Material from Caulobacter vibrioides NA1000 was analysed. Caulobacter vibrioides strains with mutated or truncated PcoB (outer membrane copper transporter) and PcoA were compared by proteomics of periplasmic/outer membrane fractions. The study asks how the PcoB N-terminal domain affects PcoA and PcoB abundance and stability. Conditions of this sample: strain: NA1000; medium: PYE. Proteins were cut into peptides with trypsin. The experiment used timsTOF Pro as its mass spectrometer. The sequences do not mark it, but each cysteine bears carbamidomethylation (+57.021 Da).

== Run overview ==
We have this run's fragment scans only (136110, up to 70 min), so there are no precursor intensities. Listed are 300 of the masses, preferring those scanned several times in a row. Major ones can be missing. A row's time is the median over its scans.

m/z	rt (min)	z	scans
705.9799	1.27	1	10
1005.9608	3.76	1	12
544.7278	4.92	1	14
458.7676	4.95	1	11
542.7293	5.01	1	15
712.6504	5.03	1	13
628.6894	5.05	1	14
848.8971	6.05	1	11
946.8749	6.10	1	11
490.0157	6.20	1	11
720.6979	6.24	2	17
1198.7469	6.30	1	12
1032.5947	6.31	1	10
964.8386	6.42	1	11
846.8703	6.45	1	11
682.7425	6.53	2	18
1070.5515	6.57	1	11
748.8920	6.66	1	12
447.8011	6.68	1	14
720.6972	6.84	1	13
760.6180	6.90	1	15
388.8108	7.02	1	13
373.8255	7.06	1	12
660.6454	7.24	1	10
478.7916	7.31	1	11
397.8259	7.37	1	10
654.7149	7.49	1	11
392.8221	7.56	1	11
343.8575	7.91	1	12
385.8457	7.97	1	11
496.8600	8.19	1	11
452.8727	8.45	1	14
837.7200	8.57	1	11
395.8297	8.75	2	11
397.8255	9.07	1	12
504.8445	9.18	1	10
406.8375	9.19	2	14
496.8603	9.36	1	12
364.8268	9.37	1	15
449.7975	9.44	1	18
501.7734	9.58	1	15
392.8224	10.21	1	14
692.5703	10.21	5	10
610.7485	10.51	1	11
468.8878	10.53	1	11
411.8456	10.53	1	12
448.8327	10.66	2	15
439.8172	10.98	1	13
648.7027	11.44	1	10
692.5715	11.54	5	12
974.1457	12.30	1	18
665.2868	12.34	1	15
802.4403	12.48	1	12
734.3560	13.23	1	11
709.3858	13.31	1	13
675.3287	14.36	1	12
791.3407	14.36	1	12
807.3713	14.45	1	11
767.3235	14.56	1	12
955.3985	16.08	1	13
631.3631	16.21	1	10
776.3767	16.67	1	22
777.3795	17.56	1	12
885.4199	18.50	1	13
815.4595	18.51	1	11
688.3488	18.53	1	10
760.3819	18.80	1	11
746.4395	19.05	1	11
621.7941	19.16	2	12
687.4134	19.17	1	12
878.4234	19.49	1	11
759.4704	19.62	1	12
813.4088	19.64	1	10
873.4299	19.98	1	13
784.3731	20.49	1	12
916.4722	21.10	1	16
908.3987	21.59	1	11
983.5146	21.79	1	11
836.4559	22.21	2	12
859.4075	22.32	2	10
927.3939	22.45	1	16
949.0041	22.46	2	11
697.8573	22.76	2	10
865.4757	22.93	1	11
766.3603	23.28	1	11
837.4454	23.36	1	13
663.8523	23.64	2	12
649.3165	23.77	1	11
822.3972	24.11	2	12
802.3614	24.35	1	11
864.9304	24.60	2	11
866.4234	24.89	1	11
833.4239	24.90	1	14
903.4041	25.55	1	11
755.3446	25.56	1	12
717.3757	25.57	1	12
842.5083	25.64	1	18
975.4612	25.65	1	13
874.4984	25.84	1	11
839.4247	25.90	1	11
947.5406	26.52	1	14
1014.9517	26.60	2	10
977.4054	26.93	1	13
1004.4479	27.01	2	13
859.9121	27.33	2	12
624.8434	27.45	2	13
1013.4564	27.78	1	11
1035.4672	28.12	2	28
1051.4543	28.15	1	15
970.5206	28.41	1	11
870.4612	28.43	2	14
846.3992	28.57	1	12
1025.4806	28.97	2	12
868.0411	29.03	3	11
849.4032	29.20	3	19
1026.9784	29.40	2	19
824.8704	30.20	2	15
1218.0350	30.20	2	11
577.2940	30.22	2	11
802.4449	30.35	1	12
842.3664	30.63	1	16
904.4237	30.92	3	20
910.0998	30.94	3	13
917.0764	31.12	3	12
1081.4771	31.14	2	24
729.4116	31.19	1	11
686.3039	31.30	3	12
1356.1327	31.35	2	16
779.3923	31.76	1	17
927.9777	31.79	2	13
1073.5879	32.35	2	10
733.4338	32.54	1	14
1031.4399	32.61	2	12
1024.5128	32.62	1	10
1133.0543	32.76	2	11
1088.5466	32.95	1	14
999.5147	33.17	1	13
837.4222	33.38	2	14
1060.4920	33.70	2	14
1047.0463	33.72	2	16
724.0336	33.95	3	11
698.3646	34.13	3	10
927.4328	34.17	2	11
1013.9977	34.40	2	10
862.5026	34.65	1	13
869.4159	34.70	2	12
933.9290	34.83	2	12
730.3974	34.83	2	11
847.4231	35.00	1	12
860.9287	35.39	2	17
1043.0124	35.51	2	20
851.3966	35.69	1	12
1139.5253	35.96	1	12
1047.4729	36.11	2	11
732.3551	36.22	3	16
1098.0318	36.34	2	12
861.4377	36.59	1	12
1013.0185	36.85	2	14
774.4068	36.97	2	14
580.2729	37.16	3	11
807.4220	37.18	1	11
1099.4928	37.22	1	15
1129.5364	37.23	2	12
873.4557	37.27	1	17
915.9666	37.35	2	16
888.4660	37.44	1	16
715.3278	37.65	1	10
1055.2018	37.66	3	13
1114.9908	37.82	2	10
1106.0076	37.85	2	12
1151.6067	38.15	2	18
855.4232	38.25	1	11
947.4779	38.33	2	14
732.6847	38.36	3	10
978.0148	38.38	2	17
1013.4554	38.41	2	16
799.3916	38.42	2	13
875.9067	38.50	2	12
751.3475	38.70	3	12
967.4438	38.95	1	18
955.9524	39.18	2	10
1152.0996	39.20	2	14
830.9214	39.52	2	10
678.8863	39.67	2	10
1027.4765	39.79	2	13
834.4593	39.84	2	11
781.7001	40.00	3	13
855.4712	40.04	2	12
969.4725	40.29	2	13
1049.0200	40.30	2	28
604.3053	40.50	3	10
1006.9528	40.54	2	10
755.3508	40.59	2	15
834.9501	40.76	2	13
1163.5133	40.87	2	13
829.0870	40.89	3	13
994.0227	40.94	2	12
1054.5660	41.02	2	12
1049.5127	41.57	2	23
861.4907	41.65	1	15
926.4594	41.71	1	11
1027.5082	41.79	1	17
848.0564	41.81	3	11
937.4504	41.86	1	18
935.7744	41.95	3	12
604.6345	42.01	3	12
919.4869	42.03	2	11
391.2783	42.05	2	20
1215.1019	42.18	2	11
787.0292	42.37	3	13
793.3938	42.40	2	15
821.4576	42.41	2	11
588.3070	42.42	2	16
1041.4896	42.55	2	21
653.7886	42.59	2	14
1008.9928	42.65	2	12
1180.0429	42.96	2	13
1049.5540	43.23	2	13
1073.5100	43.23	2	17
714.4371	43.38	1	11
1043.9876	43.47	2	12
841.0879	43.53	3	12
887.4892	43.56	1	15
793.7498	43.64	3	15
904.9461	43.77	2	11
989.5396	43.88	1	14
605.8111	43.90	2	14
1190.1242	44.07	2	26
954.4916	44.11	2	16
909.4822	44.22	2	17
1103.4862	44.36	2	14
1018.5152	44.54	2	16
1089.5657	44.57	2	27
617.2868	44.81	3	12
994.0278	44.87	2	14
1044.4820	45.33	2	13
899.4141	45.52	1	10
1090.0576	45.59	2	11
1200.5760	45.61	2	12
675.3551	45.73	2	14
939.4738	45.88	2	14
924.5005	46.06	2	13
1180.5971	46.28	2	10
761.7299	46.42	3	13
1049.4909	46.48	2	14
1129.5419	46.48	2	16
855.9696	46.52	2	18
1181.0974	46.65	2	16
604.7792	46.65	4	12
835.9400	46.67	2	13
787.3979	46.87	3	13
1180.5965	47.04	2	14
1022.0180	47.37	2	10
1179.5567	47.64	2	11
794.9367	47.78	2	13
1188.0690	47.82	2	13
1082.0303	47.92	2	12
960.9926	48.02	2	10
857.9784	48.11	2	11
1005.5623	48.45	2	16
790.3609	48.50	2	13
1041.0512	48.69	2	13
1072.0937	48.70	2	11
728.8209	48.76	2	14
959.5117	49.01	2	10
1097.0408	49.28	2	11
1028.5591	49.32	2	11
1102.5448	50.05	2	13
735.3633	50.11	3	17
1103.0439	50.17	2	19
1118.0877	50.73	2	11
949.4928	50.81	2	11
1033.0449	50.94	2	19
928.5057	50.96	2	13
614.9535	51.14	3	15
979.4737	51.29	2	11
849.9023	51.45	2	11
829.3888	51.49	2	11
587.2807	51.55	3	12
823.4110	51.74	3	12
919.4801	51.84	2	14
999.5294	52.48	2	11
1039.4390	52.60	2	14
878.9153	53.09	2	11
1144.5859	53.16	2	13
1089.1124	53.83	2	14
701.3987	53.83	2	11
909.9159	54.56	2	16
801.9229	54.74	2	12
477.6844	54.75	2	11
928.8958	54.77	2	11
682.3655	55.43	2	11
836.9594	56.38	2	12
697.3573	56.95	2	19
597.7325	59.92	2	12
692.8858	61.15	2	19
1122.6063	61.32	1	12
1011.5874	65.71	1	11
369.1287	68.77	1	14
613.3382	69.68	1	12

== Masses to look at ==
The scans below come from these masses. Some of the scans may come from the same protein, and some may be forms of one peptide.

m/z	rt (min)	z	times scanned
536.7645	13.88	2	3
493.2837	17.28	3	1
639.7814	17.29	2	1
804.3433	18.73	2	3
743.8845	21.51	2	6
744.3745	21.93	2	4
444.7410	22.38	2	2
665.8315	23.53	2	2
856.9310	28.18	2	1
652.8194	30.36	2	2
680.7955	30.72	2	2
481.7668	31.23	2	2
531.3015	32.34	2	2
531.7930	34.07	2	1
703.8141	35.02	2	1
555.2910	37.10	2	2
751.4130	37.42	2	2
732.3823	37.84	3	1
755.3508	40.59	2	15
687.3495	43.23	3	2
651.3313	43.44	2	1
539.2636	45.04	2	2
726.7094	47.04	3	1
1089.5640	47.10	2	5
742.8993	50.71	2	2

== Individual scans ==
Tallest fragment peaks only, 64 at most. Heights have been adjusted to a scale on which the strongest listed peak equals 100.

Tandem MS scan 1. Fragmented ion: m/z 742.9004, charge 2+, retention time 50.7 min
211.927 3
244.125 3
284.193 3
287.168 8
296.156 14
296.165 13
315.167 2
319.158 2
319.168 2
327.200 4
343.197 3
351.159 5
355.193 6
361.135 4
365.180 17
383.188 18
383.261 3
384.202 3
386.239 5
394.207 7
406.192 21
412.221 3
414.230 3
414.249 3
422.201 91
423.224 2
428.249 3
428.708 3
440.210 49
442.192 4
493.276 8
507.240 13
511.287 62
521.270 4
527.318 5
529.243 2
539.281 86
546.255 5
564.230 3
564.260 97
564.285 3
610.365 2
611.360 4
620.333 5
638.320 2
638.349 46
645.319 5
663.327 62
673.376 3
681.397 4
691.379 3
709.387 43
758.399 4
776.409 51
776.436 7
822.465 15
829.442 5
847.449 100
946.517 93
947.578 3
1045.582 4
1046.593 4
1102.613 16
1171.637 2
Hits:
1. (-17.03)-QLASGVVALVGTSDGK (prob. 0.99)
Identified fragments:
- 296.156: b3
- 315.167: internal ASGV
- 319.158: y3
- 327.200: internal GVVA
- 343.197: internal SGVV
- 355.193: a4
- 361.135: internal GTSD
- 365.180: b4-H2O
- 383.188: b4
- 383.261: internal VVAL
- 406.192: y4
- 422.201: b5-H2O
- 440.210: b5
- 507.240: y5
- 511.287: a6
- 521.270: b6-H2O
- 539.281: b6
- 546.255: y6-H2O
- 564.260: y6
- 620.333: b7-H2O
- 638.349: b7
- 645.319: y7-H2O
- 663.327: y7
- 691.379: b8-H2O
- 709.387: b8
- 758.399: y8-H2O
- 776.409: y8
- 822.465: b9
- 829.442: y9-H2O
- 847.449: y9
- 946.517: y10
- 1045.582: y11
- 1046.593: y11 M+1
- 1102.613: y12
- 1171.637: y13-H2O

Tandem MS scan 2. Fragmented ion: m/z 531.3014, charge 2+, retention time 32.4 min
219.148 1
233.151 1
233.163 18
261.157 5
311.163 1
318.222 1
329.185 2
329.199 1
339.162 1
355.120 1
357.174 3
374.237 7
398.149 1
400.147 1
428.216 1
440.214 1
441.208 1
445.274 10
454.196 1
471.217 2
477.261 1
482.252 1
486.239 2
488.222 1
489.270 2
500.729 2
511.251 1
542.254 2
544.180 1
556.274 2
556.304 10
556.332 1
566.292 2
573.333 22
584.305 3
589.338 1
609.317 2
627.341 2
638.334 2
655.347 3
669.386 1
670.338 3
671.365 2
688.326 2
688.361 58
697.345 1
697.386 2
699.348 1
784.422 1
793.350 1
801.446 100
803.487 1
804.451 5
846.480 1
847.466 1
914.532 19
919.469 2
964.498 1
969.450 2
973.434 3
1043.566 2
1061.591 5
Hits:
1. FLLDQAGVAK (prob. 0.99)
Identified fragments:
- 233.163: a2
- 261.157: b2
- 357.174: internal LDQ
- 374.237: b3
- 445.274: y5
- 489.270: b4
- 556.304: y6-NH3
- 573.333: y6
- 670.338: y7-H2O
- 688.361: b6
- 784.422: y8-NH3
- 801.446: y8
- 914.532: y9
- 1061.591: precursor

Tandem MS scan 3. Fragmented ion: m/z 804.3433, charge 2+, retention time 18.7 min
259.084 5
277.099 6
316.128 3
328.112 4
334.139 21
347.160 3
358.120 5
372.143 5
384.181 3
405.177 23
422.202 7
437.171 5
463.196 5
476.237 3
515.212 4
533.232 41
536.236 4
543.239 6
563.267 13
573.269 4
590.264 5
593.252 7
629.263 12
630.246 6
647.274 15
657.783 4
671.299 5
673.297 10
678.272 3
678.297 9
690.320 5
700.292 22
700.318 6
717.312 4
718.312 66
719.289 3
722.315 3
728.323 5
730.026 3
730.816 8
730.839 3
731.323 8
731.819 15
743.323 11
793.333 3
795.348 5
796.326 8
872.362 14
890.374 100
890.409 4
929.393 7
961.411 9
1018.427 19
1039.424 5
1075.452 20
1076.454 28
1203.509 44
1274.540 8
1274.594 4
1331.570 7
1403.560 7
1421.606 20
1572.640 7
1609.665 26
Hits:
1. ADFAQGGAPDDSKAEE (prob. 0.99)
Identified fragments:
- 277.099: y2
- 316.128: b3-H2O
- 328.112: internal PDD
- 334.139: b3
- 405.177: b4
- 437.171: y8-NH3²⁺
- 476.237: y4
- 533.232: b5
- 543.239: internal PDDSK
- 563.267: y5
- 590.264: b6
- 593.252: y12-H2O²⁺
- 629.263: b7-H2O
- 630.246: b7-NH3
- 647.274: b7
- 657.783: b14-NH3²⁺
- 678.297: y6
- 690.320: a8
- 700.292: b8-H2O
- 718.312: b8
- 722.315: b15-NH3²⁺
- 730.816: b15²⁺
- 731.323: b15²⁺ M+1
- 793.333: y7
- 795.348: precursor-H2O²⁺
- 872.362: y8-H2O
- 890.374: y8
- 961.411: y9
- 1018.427: y10
- 1075.452: y11
- 1203.509: y12
- 1274.540: y13
- 1331.570: b14
- 1421.606: y14

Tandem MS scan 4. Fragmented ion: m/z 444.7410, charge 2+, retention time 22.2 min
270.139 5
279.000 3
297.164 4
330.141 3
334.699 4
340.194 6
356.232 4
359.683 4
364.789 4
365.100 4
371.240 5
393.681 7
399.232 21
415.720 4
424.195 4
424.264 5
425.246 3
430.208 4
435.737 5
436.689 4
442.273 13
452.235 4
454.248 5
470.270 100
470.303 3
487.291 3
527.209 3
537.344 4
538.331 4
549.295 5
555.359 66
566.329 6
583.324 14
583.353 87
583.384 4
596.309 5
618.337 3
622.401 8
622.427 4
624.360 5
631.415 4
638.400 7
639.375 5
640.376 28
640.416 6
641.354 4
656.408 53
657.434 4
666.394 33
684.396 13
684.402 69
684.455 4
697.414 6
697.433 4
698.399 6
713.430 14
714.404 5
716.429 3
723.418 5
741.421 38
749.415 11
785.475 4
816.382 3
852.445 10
Hits:
1. RIEALTGE (prob. 0.95)
Identified fragments:
- 371.240: a3
- 399.232: b3
- 435.737: precursor-H2O²⁺
- 442.273: a4
- 470.270: b4
- 555.359: a5
- 566.329: b5-NH3
- 583.353: b5
- 656.408: a6
- 666.394: b6-H2O
- 684.402: b6
- 713.430: a7
- 741.421: b7

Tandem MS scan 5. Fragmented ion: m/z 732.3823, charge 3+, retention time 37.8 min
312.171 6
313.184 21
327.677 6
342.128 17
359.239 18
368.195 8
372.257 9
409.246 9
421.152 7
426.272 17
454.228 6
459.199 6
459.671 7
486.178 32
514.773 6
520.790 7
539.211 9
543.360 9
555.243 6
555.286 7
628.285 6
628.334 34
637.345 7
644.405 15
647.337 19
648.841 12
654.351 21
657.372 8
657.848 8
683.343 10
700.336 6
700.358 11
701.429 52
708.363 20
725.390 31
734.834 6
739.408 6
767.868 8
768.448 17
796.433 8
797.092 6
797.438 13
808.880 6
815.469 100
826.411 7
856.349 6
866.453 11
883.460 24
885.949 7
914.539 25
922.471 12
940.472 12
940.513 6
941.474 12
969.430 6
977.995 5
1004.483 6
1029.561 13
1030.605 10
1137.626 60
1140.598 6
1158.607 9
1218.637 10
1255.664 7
Hits:
1. QLALGGGGAASGPEDVNGTALIAR (prob. 0.99)
Identified fragments:
- 313.184: b3
- 342.128: internal PED
- 359.239: y3
- 409.246: b4-NH3
- 426.272: b4
- 543.360: y5
- 555.243: internal PEDVN
- 628.334: y12²⁺
- 644.405: y6
- 654.351: b8
- 700.358: y14²⁺
- 701.429: y7
- 708.363: b9-NH3
- 725.390: b9
- 796.433: b10
- 815.469: y8
- 883.460: b11
- 914.539: y9
- 922.471: b12-H2O
- 940.472: b12
- 941.474: b12 M+1
- 1029.561: y10
- 1140.598: y11-H2O
- 1158.607: y11
- 1255.664: y12

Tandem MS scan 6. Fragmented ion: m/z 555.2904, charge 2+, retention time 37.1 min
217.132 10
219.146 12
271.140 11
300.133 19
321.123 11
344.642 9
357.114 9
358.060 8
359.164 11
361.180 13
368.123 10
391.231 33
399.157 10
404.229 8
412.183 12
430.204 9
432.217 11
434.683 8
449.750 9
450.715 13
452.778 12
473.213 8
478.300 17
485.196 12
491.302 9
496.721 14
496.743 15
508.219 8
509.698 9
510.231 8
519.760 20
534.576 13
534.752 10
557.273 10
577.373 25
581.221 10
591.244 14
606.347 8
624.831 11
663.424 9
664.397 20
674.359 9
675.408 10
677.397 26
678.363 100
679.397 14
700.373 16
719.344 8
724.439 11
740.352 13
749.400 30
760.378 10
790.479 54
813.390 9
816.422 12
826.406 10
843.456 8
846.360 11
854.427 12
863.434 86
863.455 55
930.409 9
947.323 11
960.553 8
Hits:
1. FVNAGMVPFK (prob. 0.95)
Identified fragments:
- 219.146: a2
- 361.180: b3
- 391.231: y3
- 404.229: a4
- 432.217: b4
- 678.363: y6
- 719.344: b7
- 749.400: y7
- 816.422: b8
- 863.455: y8

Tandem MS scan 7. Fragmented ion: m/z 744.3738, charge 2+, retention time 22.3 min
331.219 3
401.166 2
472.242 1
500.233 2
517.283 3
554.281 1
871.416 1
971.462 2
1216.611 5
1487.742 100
Hits:
1. VGDQ(+0.98)VVASVDADRR (prob. 0.90)
Identified fragments:
- 331.219: y2
- 401.166: b4
- 472.242: a5
- 500.233: b5
- 517.283: y4
- 971.462: b10
- 1487.742: precursor

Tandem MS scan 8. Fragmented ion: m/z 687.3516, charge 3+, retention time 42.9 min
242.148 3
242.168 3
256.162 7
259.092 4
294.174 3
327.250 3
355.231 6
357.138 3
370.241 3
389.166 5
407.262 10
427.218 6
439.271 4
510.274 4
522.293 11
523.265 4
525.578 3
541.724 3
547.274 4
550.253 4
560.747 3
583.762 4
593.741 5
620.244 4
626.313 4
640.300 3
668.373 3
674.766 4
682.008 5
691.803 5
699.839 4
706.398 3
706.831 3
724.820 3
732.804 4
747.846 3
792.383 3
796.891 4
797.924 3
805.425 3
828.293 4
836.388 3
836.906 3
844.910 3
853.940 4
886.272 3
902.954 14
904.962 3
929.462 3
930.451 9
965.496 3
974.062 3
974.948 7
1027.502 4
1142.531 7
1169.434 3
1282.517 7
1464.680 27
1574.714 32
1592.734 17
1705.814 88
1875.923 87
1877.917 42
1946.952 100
Hits:
1. IAAVLQGQHDNYDIDLFK (prob. 0.99)
Identified fragments:
- 242.148: internal LQ
- 256.162: b3
- 355.231: b4
- 407.262: y3
- 522.293: y4
- 640.300: y10²⁺
- 844.910: y14-NH3²⁺
- 902.954: y15²⁺
- 929.462: y16-H2O²⁺
- 1027.502: y8
- 1142.531: y9
- 1464.680: y12
- 1574.714: y13-H2O
- 1592.734: y13
- 1705.814: y14
- 1875.923: y16
- 1946.952: y17

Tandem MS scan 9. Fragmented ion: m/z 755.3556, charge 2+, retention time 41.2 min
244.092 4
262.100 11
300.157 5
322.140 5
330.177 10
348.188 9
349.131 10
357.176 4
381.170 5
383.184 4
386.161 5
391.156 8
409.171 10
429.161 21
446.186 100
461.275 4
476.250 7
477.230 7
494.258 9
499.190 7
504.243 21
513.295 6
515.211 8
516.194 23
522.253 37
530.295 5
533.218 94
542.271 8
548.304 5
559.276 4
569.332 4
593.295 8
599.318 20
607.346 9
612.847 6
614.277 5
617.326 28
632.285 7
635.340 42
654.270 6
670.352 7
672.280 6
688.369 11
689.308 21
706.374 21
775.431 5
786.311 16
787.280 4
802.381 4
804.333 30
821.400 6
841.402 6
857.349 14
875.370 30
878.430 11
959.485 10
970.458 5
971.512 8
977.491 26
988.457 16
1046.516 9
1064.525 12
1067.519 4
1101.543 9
Hits:
1. SSSFLLADGVSPSNE (prob. 0.99)
Identified fragments:
- 244.092: b3-H2O
- 262.100: b3
- 322.140: internal SSF
- 330.177: internal SFL-H2O
- 348.188: internal SFL
- 349.131: y3
- 357.176: internal LADG
- 391.156: b4-H2O
- 409.171: b4
- 429.161: y4-NH3
- 446.186: y4
- 461.275: internal SFLL
- 494.258: a5
- 504.243: b5-H2O
- 515.211: y5-H2O
- 516.194: y5-NH3
- 522.253: b5
- 533.218: y5
- 607.346: a6
- 614.277: y6-H2O
- 617.326: b6-H2O
- 632.285: y6
- 635.340: b6
- 672.280: y7-NH3
- 688.369: b7-H2O
- 689.308: y7
- 706.374: b7
- 804.333: y8
- 821.400: b8
- 875.370: y9
- 878.430: b9
- 959.485: b10-H2O
- 977.491: b10
- 988.457: y10
- 1046.516: b11-H2O
- 1064.525: b11
- 1101.543: y11

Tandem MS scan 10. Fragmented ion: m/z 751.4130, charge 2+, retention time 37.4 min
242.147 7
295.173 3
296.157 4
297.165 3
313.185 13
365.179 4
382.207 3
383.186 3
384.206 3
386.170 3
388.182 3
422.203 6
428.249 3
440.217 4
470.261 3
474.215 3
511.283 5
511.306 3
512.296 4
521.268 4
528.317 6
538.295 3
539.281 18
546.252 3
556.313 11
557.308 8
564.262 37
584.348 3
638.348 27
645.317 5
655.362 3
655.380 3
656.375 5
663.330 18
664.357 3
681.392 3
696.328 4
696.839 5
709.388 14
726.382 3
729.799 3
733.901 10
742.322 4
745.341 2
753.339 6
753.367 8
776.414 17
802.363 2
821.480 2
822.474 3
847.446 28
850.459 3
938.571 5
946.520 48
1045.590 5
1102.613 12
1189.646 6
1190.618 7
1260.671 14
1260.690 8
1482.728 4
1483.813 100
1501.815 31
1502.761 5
Compared with scan 1, the neutral mass is about 17.03 Da heavier. The peaks in common include scan 1's y6, y7, y8, y9, y10, y11 and y12. Shifted by that mass: scan 1's b3 to 313.185, b6 to 556.313, b7 to 655.380.
Hits:
1. QLASGVVALVGTSDGK (prob. 0.99)
Identified fragments:
- 242.147: b2
- 295.173: b3-H2O
- 296.157: b3-NH3
- 313.185: b3
- 382.207: b4-H2O
- 383.186: b4-NH3
- 388.182: y4-H2O
- 440.217: b5-NH3
- 528.317: a6
- 538.295: b6-H2O
- 539.281: b6-NH3
- 546.252: y6-H2O
- 556.313: b6
- 564.262: y6
- 638.348: b7-NH3
- 645.317: y7-H2O
- 655.380: b7
- 663.330: y7
- 709.388: b8-NH3
- 776.414: y8
- 821.480: b9-H2O
- 822.474: b9-NH3
- 847.446: y9
- 938.571: b10
- 946.520: y10
- 1045.590: y11
- 1102.613: y12
- 1189.646: y13
- 1260.671: y14
- 1501.815: precursor

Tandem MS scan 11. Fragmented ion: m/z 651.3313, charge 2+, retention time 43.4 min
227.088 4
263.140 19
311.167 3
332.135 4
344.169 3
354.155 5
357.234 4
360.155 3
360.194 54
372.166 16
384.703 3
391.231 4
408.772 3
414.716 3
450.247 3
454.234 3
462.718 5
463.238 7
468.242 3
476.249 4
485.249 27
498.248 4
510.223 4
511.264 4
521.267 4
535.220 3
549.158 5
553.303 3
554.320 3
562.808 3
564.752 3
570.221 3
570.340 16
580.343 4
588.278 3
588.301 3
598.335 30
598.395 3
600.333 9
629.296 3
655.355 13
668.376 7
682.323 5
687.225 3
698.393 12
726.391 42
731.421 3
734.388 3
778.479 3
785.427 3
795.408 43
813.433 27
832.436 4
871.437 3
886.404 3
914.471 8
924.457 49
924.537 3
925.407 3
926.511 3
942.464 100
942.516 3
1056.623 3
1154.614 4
Hits:
1. HAYLLGASEPLM (prob. 0.99)
Identified fragments:
- 263.140: y2
- 344.169: a3
- 354.155: b3-H2O
- 360.194: y3
- 372.166: b3
- 485.249: b4
- 570.340: a5
- 598.335: b5
- 629.296: y6-H2O
- 655.355: b6
- 698.393: a7
- 726.391: b7
- 795.408: b8-H2O
- 914.471: a9
- 924.457: b9-H2O
- 942.464: b9

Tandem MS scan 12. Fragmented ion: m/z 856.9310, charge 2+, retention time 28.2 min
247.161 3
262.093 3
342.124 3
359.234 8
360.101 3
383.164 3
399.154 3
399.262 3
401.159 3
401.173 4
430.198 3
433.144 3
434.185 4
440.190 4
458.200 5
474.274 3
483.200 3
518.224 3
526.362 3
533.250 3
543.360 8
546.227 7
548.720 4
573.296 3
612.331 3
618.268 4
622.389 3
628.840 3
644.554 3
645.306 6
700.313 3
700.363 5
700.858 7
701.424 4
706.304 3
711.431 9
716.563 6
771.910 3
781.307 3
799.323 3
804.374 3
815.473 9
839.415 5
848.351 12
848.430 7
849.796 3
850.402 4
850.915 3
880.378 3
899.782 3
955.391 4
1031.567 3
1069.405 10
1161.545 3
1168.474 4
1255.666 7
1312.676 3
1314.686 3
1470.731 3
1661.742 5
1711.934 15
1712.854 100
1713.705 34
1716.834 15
Compared with scan 5, this peptide measures about 482.28 Da lighter. The peaks in common include scan 5's y3, y5, y7, y8, y12 and y14²⁺. Moved by the same mass: that scan's b11 to 401.173 (b6 here), b12 to 458.200 (b7 here).
Hits:
1. GGGAASGPEDVNGTALIAR (prob. 0.99)
Identified fragments:
- 359.234: y3
- 383.164: b6-H2O
- 401.173: b6
- 440.190: b7-H2O
- 458.200: b7
- 543.360: y5
- 700.363: y14²⁺
- 701.424: y7
- 781.307: b10-H2O
- 799.323: b10
- 815.473: y8
- 848.430: precursor-NH3²⁺
- 880.378: b11-H2O
- 1255.666: y12
- 1312.676: y13
- 1470.731: y15
- 1712.854: precursor

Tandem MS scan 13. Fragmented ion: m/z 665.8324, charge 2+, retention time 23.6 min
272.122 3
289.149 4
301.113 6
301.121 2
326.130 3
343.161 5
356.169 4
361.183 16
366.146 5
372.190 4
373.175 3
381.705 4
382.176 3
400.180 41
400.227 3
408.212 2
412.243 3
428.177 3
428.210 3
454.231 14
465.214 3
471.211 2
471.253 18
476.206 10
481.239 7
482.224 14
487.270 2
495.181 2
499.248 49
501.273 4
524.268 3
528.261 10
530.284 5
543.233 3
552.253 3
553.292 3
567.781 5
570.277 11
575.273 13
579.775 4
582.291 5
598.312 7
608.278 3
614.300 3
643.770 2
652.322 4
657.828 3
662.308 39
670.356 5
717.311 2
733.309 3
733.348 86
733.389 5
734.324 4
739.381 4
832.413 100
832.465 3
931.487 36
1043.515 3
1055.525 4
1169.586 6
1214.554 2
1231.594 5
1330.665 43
Hits:
1. VGDQVVASVDADR (prob. 0.99)
Identified fragments:
- 272.122: b3
- 301.113: internal GDQ
- 343.161: internal DQV
- 361.183: y3
- 382.176: b4-H2O
- 400.180: b4
- 471.253: a5
- 476.206: y4
- 481.239: b5-H2O
- 482.224: b5-NH3
- 499.248: b5
- 530.284: y10²⁺
- 575.273: y5
- 598.312: b6
- 652.322: b7-NH3
- 662.308: y6
- 733.348: y7
- 832.413: y8
- 931.487: y9
- 1214.554: y12-NH3
- 1231.594: y12

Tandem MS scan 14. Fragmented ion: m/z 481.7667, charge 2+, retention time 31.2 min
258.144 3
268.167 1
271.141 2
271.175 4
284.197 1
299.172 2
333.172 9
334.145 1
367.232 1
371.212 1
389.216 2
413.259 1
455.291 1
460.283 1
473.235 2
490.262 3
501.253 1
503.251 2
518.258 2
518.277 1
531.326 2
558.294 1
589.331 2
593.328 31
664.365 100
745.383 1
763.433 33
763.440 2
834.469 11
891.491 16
Hits:
1. AGAVALFGEK (prob. 0.99)
Identified fragments:
- 258.144: y2-H2O
- 271.175: a4
- 284.197: internal VAL
- 299.172: b4
- 333.172: y3
- 389.216: internal ALFG
- 593.328: y5
- 664.365: y6
- 763.433: y7
- 834.469: y8
- 891.491: y9

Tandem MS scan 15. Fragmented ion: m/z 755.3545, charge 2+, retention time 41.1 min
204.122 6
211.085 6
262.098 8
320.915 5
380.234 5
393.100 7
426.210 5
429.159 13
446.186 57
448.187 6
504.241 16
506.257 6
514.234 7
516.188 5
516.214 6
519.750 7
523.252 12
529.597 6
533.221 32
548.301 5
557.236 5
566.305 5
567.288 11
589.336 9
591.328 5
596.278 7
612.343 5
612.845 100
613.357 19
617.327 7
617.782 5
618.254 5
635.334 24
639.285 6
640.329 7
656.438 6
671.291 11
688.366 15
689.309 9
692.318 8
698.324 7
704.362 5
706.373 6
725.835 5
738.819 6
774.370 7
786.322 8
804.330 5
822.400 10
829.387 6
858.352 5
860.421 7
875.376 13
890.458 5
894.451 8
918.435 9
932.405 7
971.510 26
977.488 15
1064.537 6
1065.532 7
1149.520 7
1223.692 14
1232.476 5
The same precursor as scan 9 and at about the same time. The peaks in common include that scan's b7, b10, b11, y4, y5, y7, y8 and y9.
Hits:
1. SSSFLLADGVSPSNE (prob. 0.90)
Identified fragments:
- 262.098: b3
- 429.159: y4-NH3
- 446.186: y4
- 504.241: b5-H2O
- 516.188: y5-NH3
- 533.221: y5
- 617.327: b6-H2O
- 635.334: b6
- 671.291: y7-H2O
- 688.366: b7-H2O
- 689.309: y7
- 706.373: b7
- 786.322: y8-H2O
- 804.330: y8
- 858.352: y9-NH3
- 860.421: b9-H2O
- 875.376: y9
- 977.488: b10
- 1064.537: b11
- 1065.532: b11 M+1

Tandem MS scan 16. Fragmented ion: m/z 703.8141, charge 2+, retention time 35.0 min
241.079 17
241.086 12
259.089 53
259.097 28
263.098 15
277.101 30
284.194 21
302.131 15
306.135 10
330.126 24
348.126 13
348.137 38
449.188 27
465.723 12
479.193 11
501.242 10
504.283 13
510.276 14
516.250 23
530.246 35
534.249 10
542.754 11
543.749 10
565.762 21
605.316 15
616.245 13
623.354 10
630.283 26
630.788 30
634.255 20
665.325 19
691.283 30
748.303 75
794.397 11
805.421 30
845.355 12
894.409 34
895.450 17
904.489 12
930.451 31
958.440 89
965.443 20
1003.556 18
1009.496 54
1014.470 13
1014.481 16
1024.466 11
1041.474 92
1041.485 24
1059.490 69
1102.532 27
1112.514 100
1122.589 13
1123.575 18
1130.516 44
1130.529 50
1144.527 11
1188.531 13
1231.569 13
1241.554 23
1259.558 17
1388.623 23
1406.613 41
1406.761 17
Hits:
1. FDFSHGGPLTAEE (prob. 0.98)
Identified fragments:
- 259.089: y2-H2O
- 263.098: b2
- 277.101: y2
- 302.131: internal TAE
- 330.126: y3-H2O
- 348.137: y3
- 449.188: y4
- 479.193: b4-H2O
- 530.246: b10²⁺
- 565.762: b11²⁺
- 616.245: b5-H2O
- 630.283: b12²⁺
- 630.788: b12²⁺ M+1
- 634.255: b5
- 691.283: b6
- 748.303: b7
- 845.355: b8
- 958.440: b9
- 1041.474: b10-H2O
- 1059.490: b10
- 1102.532: a11
- 1112.514: b11-H2O
- 1130.529: b11
- 1144.527: y11
- 1231.569: a12
- 1241.554: b12-H2O
- 1259.558: b12
- 1406.613: precursor

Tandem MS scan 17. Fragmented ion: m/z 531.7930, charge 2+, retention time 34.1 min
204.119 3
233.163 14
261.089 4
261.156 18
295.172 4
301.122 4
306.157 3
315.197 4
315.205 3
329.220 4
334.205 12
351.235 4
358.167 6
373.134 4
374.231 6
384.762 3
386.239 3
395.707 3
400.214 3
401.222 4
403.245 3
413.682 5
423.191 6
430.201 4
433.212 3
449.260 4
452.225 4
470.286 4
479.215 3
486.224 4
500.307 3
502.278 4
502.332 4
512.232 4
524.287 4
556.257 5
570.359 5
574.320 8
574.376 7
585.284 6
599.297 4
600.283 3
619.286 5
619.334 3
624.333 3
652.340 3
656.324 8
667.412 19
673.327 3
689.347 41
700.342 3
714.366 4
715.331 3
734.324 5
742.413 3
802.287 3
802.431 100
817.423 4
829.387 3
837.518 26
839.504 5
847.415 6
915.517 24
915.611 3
Hits:
1. FLLDQ(+0.98)AGVAK (prob. 0.40)
2. something unlisted (prob. 0.60)
Identified fragments:
- 233.163: a2
- 261.156: b2
- 373.134: internal DQ(+0.98)AG
- 449.260: y9-H2O²⁺
- 574.320: y6
- 689.347: b6
- 802.431: y8
- 915.517: y9

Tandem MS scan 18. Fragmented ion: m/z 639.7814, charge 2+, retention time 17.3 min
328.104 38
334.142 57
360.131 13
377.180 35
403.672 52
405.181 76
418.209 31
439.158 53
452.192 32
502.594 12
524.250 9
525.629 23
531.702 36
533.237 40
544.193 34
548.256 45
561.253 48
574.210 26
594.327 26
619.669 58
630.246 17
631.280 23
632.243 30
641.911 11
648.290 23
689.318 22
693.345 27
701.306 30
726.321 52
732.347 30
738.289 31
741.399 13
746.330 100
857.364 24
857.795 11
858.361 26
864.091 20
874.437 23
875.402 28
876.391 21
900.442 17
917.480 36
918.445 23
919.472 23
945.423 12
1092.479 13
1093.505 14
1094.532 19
Against scan 3, the neutral mass is about 329.12 Da lighter. Shared peaks include scan 3's b3, b4 and b5. Shifted by that mass: scan 3's y8 to 561.253 (y5 here), y10 to 689.318 (y7 here), y11 to 746.330 (y8 here), y13 to 945.423 (y10 here), y14 to 1092.479 (y11 here).
Hits:
1. ADFAQGGAPDDSK (prob. 0.99)
Identified fragments:
- 334.142: b3
- 377.180: a4
- 405.181: b4
- 533.237: b5
- 561.253: y5
- 630.246: b7-NH3
- 631.280: precursor-NH3²⁺
- 689.318: y7
- 746.330: y8
- 857.364: y9-NH3
- 858.361: y9-NH3 M+1
- 945.423: y10
- 1092.479: y11

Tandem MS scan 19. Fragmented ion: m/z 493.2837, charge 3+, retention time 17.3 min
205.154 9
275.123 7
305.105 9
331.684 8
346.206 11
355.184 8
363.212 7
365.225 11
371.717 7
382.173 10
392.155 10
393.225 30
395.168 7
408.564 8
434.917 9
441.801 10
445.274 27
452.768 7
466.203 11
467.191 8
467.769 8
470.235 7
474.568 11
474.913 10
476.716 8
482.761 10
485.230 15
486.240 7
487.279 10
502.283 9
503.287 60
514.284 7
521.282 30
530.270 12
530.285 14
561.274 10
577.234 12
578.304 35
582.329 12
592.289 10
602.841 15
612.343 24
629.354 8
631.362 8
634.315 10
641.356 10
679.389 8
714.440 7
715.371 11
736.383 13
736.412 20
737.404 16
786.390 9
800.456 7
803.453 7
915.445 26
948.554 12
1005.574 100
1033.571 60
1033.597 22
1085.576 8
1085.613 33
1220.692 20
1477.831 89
Hits:
1. AALHHVLGPHVAQK (prob. 0.99)
Identified fragments:
- 331.684: y6-NH3²⁺
- 346.206: y3
- 365.225: a4
- 371.717: b7²⁺
- 393.225: b4
- 445.274: y4
- 487.279: precursor-H2O³⁺
- 530.285: b5
- 582.329: y5
- 629.354: b6
- 679.389: y6
- 736.412: y7
- 948.554: y9
- 1005.574: a10
- 1033.571: b10
- 1085.613: y10
- 1477.831: precursor

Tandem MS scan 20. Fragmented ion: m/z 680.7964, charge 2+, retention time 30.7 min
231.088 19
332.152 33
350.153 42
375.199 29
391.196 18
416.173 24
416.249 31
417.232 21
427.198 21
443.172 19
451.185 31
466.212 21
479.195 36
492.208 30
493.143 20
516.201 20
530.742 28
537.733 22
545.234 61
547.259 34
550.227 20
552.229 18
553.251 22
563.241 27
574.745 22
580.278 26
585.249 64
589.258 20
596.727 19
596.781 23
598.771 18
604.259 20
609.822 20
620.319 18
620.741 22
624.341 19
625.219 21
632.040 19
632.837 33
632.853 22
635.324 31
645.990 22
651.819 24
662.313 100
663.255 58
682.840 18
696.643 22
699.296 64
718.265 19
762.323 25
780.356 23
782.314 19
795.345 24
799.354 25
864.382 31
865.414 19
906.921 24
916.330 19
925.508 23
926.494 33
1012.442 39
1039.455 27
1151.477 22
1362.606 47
Hits:
1. AGATDFVGYETTE (prob. 0.80)
2. something unlisted (prob. 0.20)
Identified fragments:
- 350.153: y3
- 416.173: b5
- 479.195: y4
- 545.234: b6-H2O
- 563.241: b6
- 662.313: b7
- 864.382: b9-H2O

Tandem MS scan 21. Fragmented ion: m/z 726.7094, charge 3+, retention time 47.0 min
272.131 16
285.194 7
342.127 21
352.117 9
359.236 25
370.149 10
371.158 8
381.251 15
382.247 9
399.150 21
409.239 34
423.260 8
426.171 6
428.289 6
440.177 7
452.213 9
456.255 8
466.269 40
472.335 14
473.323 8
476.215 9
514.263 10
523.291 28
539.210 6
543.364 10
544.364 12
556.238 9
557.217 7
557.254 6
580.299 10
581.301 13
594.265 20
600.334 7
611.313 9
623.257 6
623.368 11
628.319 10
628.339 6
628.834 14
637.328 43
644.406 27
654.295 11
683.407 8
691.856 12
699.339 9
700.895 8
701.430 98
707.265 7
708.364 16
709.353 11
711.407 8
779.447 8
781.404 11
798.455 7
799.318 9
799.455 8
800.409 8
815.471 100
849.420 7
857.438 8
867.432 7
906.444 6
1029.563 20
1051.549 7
Against scan 5, this peptide measures about 17.02 Da lighter. The peaks in common include that scan's y3, y5, y6, y7, y8, y10 and y12²⁺. Shifted by that mass: scan 5's b8 to 637.328, b9 to 708.364.
Hits:
1. (-17.03)-QLALGGGGAASGPEDVNGTALIAR (prob. 0.99)
Identified fragments:
- 342.127: internal PED
- 359.236: y3
- 381.251: a4
- 399.150: internal GPED
- 409.239: b4
- 466.269: b5
- 523.291: b6
- 543.364: y5
- 580.299: b7
- 628.319: y21³⁺
- 628.339: y12²⁺
- 637.328: b8
- 644.406: y6
- 683.407: y7-H2O
- 691.856: y14-NH3²⁺
- 701.430: y7
- 708.364: b9
- 798.455: y8-NH3
- 815.471: y8
- 849.420: b11-NH3
- 906.444: b12-NH3
- 1029.563: y10

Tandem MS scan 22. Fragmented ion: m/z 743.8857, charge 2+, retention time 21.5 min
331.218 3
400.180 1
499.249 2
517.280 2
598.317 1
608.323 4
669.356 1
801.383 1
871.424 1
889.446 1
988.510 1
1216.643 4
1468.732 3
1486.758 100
Compared with scan 7, the neutral mass is about 0.98 Da lighter. Recurring here: that scan's y2 and y4. Moved by the same mass: scan 7's b4 to 400.180, b5 to 499.249.
Hits:
1. VGDQVVASVDADRR (prob. 0.90)
Identified fragments:
- 331.218: y2
- 400.180: b4
- 499.249: b5
- 517.280: y4
- 598.317: b6
- 608.323: y11²⁺
- 669.356: b7
- 801.383: y7-NH3
- 871.424: y8-H2O
- 889.446: y8
- 988.510: y9
- 1486.758: precursor

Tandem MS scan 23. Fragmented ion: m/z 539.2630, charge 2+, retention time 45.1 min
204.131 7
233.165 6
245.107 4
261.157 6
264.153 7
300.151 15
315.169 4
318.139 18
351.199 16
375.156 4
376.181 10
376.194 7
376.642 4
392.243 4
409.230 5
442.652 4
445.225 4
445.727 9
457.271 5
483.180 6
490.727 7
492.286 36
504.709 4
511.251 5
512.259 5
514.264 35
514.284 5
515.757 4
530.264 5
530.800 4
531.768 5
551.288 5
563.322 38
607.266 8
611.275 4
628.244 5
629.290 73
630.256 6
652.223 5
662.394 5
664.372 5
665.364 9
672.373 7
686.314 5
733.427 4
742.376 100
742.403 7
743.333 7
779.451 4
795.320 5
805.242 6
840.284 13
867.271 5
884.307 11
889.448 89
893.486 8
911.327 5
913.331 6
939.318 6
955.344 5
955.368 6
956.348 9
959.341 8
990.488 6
Hits:
1. STFLDYFGK (prob. 0.99)
Identified fragments:
- 204.131: y2
- 233.165: internal FL-CO
- 261.157: internal FL
- 318.139: b3-H2O
- 351.199: y3
- 445.225: y7²⁺
- 514.264: y4
- 530.264: precursor-H2O²⁺
- 611.275: y5-H2O
- 629.290: y5
- 742.376: y6
- 889.448: y7
- 990.488: y8

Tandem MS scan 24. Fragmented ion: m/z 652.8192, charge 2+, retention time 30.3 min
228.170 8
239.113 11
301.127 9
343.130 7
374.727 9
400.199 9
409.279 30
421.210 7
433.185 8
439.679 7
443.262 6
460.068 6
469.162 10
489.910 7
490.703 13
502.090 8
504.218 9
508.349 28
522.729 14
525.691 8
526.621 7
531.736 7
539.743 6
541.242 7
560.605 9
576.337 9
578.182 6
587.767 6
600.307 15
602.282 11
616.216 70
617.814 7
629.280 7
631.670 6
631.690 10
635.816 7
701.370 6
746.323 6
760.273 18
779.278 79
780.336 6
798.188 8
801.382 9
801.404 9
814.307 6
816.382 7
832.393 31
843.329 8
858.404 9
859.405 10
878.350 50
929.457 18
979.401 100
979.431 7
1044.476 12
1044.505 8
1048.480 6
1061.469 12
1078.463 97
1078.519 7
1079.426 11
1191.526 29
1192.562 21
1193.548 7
Hits:
1. LLVTVYHTDDE (prob. 0.99)
Identified fragments:
- 239.113: internal HT
- 301.127: internal YH
- 400.199: internal VYH
- 409.279: b4-H2O
- 439.679: y7²⁺
- 508.349: b5-H2O
- 539.743: y9²⁺
- 616.216: y5
- 779.278: y6
- 878.350: y7
- 979.401: y8
- 1078.463: y9

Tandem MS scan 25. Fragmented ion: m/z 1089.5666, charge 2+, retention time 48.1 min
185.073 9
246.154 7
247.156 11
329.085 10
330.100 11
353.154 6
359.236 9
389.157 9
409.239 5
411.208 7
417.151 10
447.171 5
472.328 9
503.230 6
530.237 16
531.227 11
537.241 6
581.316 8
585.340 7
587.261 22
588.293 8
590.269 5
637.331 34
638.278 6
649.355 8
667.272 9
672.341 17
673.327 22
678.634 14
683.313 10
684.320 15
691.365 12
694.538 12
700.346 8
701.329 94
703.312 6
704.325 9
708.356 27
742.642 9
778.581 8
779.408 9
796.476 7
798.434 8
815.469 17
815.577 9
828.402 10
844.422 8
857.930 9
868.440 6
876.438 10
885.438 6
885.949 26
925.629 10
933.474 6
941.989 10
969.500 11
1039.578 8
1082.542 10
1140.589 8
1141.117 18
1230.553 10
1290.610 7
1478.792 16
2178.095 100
Hits:
1. NCAALGIPAGTNIIYTSSVAGK (prob. 0.80)
2. something unlisted (prob. 0.20)
Identified fragments:
- 329.085: b3-NH3
- 417.151: b4
- 530.237: b5
- 587.261: b6
- 649.355: y7
- 683.313: b7-NH3
- 691.365: y14²⁺
- 700.346: b7
- 868.440: b9
- 1478.792: y15

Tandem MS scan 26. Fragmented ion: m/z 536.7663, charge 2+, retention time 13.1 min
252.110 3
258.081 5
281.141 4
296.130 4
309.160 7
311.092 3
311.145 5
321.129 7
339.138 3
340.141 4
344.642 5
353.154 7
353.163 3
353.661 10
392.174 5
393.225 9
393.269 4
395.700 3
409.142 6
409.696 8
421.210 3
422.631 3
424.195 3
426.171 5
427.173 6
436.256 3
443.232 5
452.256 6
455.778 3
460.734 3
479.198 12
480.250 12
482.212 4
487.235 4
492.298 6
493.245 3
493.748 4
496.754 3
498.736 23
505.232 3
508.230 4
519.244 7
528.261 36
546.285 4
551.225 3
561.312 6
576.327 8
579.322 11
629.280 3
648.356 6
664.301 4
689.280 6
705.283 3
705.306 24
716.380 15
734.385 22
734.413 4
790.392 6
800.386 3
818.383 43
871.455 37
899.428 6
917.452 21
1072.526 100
Hits:
1. SNHSAAHLVH (prob. 0.99)
Identified fragments:
- 311.145: a3
- 321.129: b3-H2O
- 339.138: b3
- 344.642: b7-NH3²⁺
- 353.154: b7²⁺
- 409.142: b4-NH3
- 409.696: b8²⁺
- 426.171: b4
- 479.198: b5-H2O
- 493.245: y9²⁺
- 528.261: precursor-NH3²⁺
- 551.225: b6-NH3
- 576.327: y5
- 705.306: b7
- 716.380: y7-H2O
- 734.385: y7
- 790.392: a8
- 800.386: b8-H2O
- 818.383: b8
- 871.455: y8
- 899.428: b9-H2O
- 917.452: b9
- 1072.526: precursor

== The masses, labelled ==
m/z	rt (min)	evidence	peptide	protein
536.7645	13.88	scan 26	SNHSAAHLVH	alaS
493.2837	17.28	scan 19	AALHHVLGPHVAQK	alaS
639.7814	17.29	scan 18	ADFAQGGAPDDSK	alaS
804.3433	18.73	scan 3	ADFAQGGAPDDSKAEE	alaS
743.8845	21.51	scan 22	VGDQVVASVDADRR	alaS
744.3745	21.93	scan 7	VGDQ(+0.98)VVASVDADRR	alaS
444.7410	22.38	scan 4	RIEALTGE	alaS
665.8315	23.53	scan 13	VGDQVVASVDADR	alaS
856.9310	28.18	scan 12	GGGAASGPEDVNGTALIAR	alaS
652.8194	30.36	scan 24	LLVTVYHTDDE	alaS
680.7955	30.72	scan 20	AGATDFVGYETTE (uncertain)	alaS, if the peptide is right
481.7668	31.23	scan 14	AGAVALFGEK	alaS
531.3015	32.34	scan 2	FLLDQAGVAK	alaS
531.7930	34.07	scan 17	FLLDQ(+0.98)AGVAK (only a guess)	alaS, if the peptide is right
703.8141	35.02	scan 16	FDFSHGGPLTAEE	alaS
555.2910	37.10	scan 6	FVNAGMVPFK	alaS
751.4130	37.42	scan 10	QLASGVVALVGTSDGK	alaS
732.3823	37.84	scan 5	QLALGGGGAASGPEDVNGTALIAR	alaS
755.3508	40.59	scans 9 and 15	SSSFLLADGVSPSNE	alaS
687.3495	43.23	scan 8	IAAVLQGQHDNYDIDLFK	alaS
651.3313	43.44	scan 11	HAYLLGASEPLM	alaS
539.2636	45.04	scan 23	STFLDYFGK	alaS
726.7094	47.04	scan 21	(-17.03)-QLALGGGGAASGPEDVNGTALIAR	alaS
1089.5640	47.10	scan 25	NCAALGIPAGTNIIYTSSVAGK (uncertain)	chvT, if the peptide is right
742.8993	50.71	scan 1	(-17.03)-QLASGVVALVGTSDGK	alaS

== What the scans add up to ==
- Scans 1, 2, 3, 4, 5, 6, 7, 8, 9, 10, 11, 12, 13, 14, 15, 16, 18, 19, 21, 22, 23, 24 and 26: 19 peptides of Alanine--tRNA ligase (alaS, Q9A5C1). These scans cover residues 9-17, 38-47, 125-135, 234-251, 282-296, 312-323, 543-556, 561-584, 595-607, 638-647, 701-708, 713-722, 759-782, 802-817 and 854-869 of its 880 residues. Scans 17 and 20 may belong here too.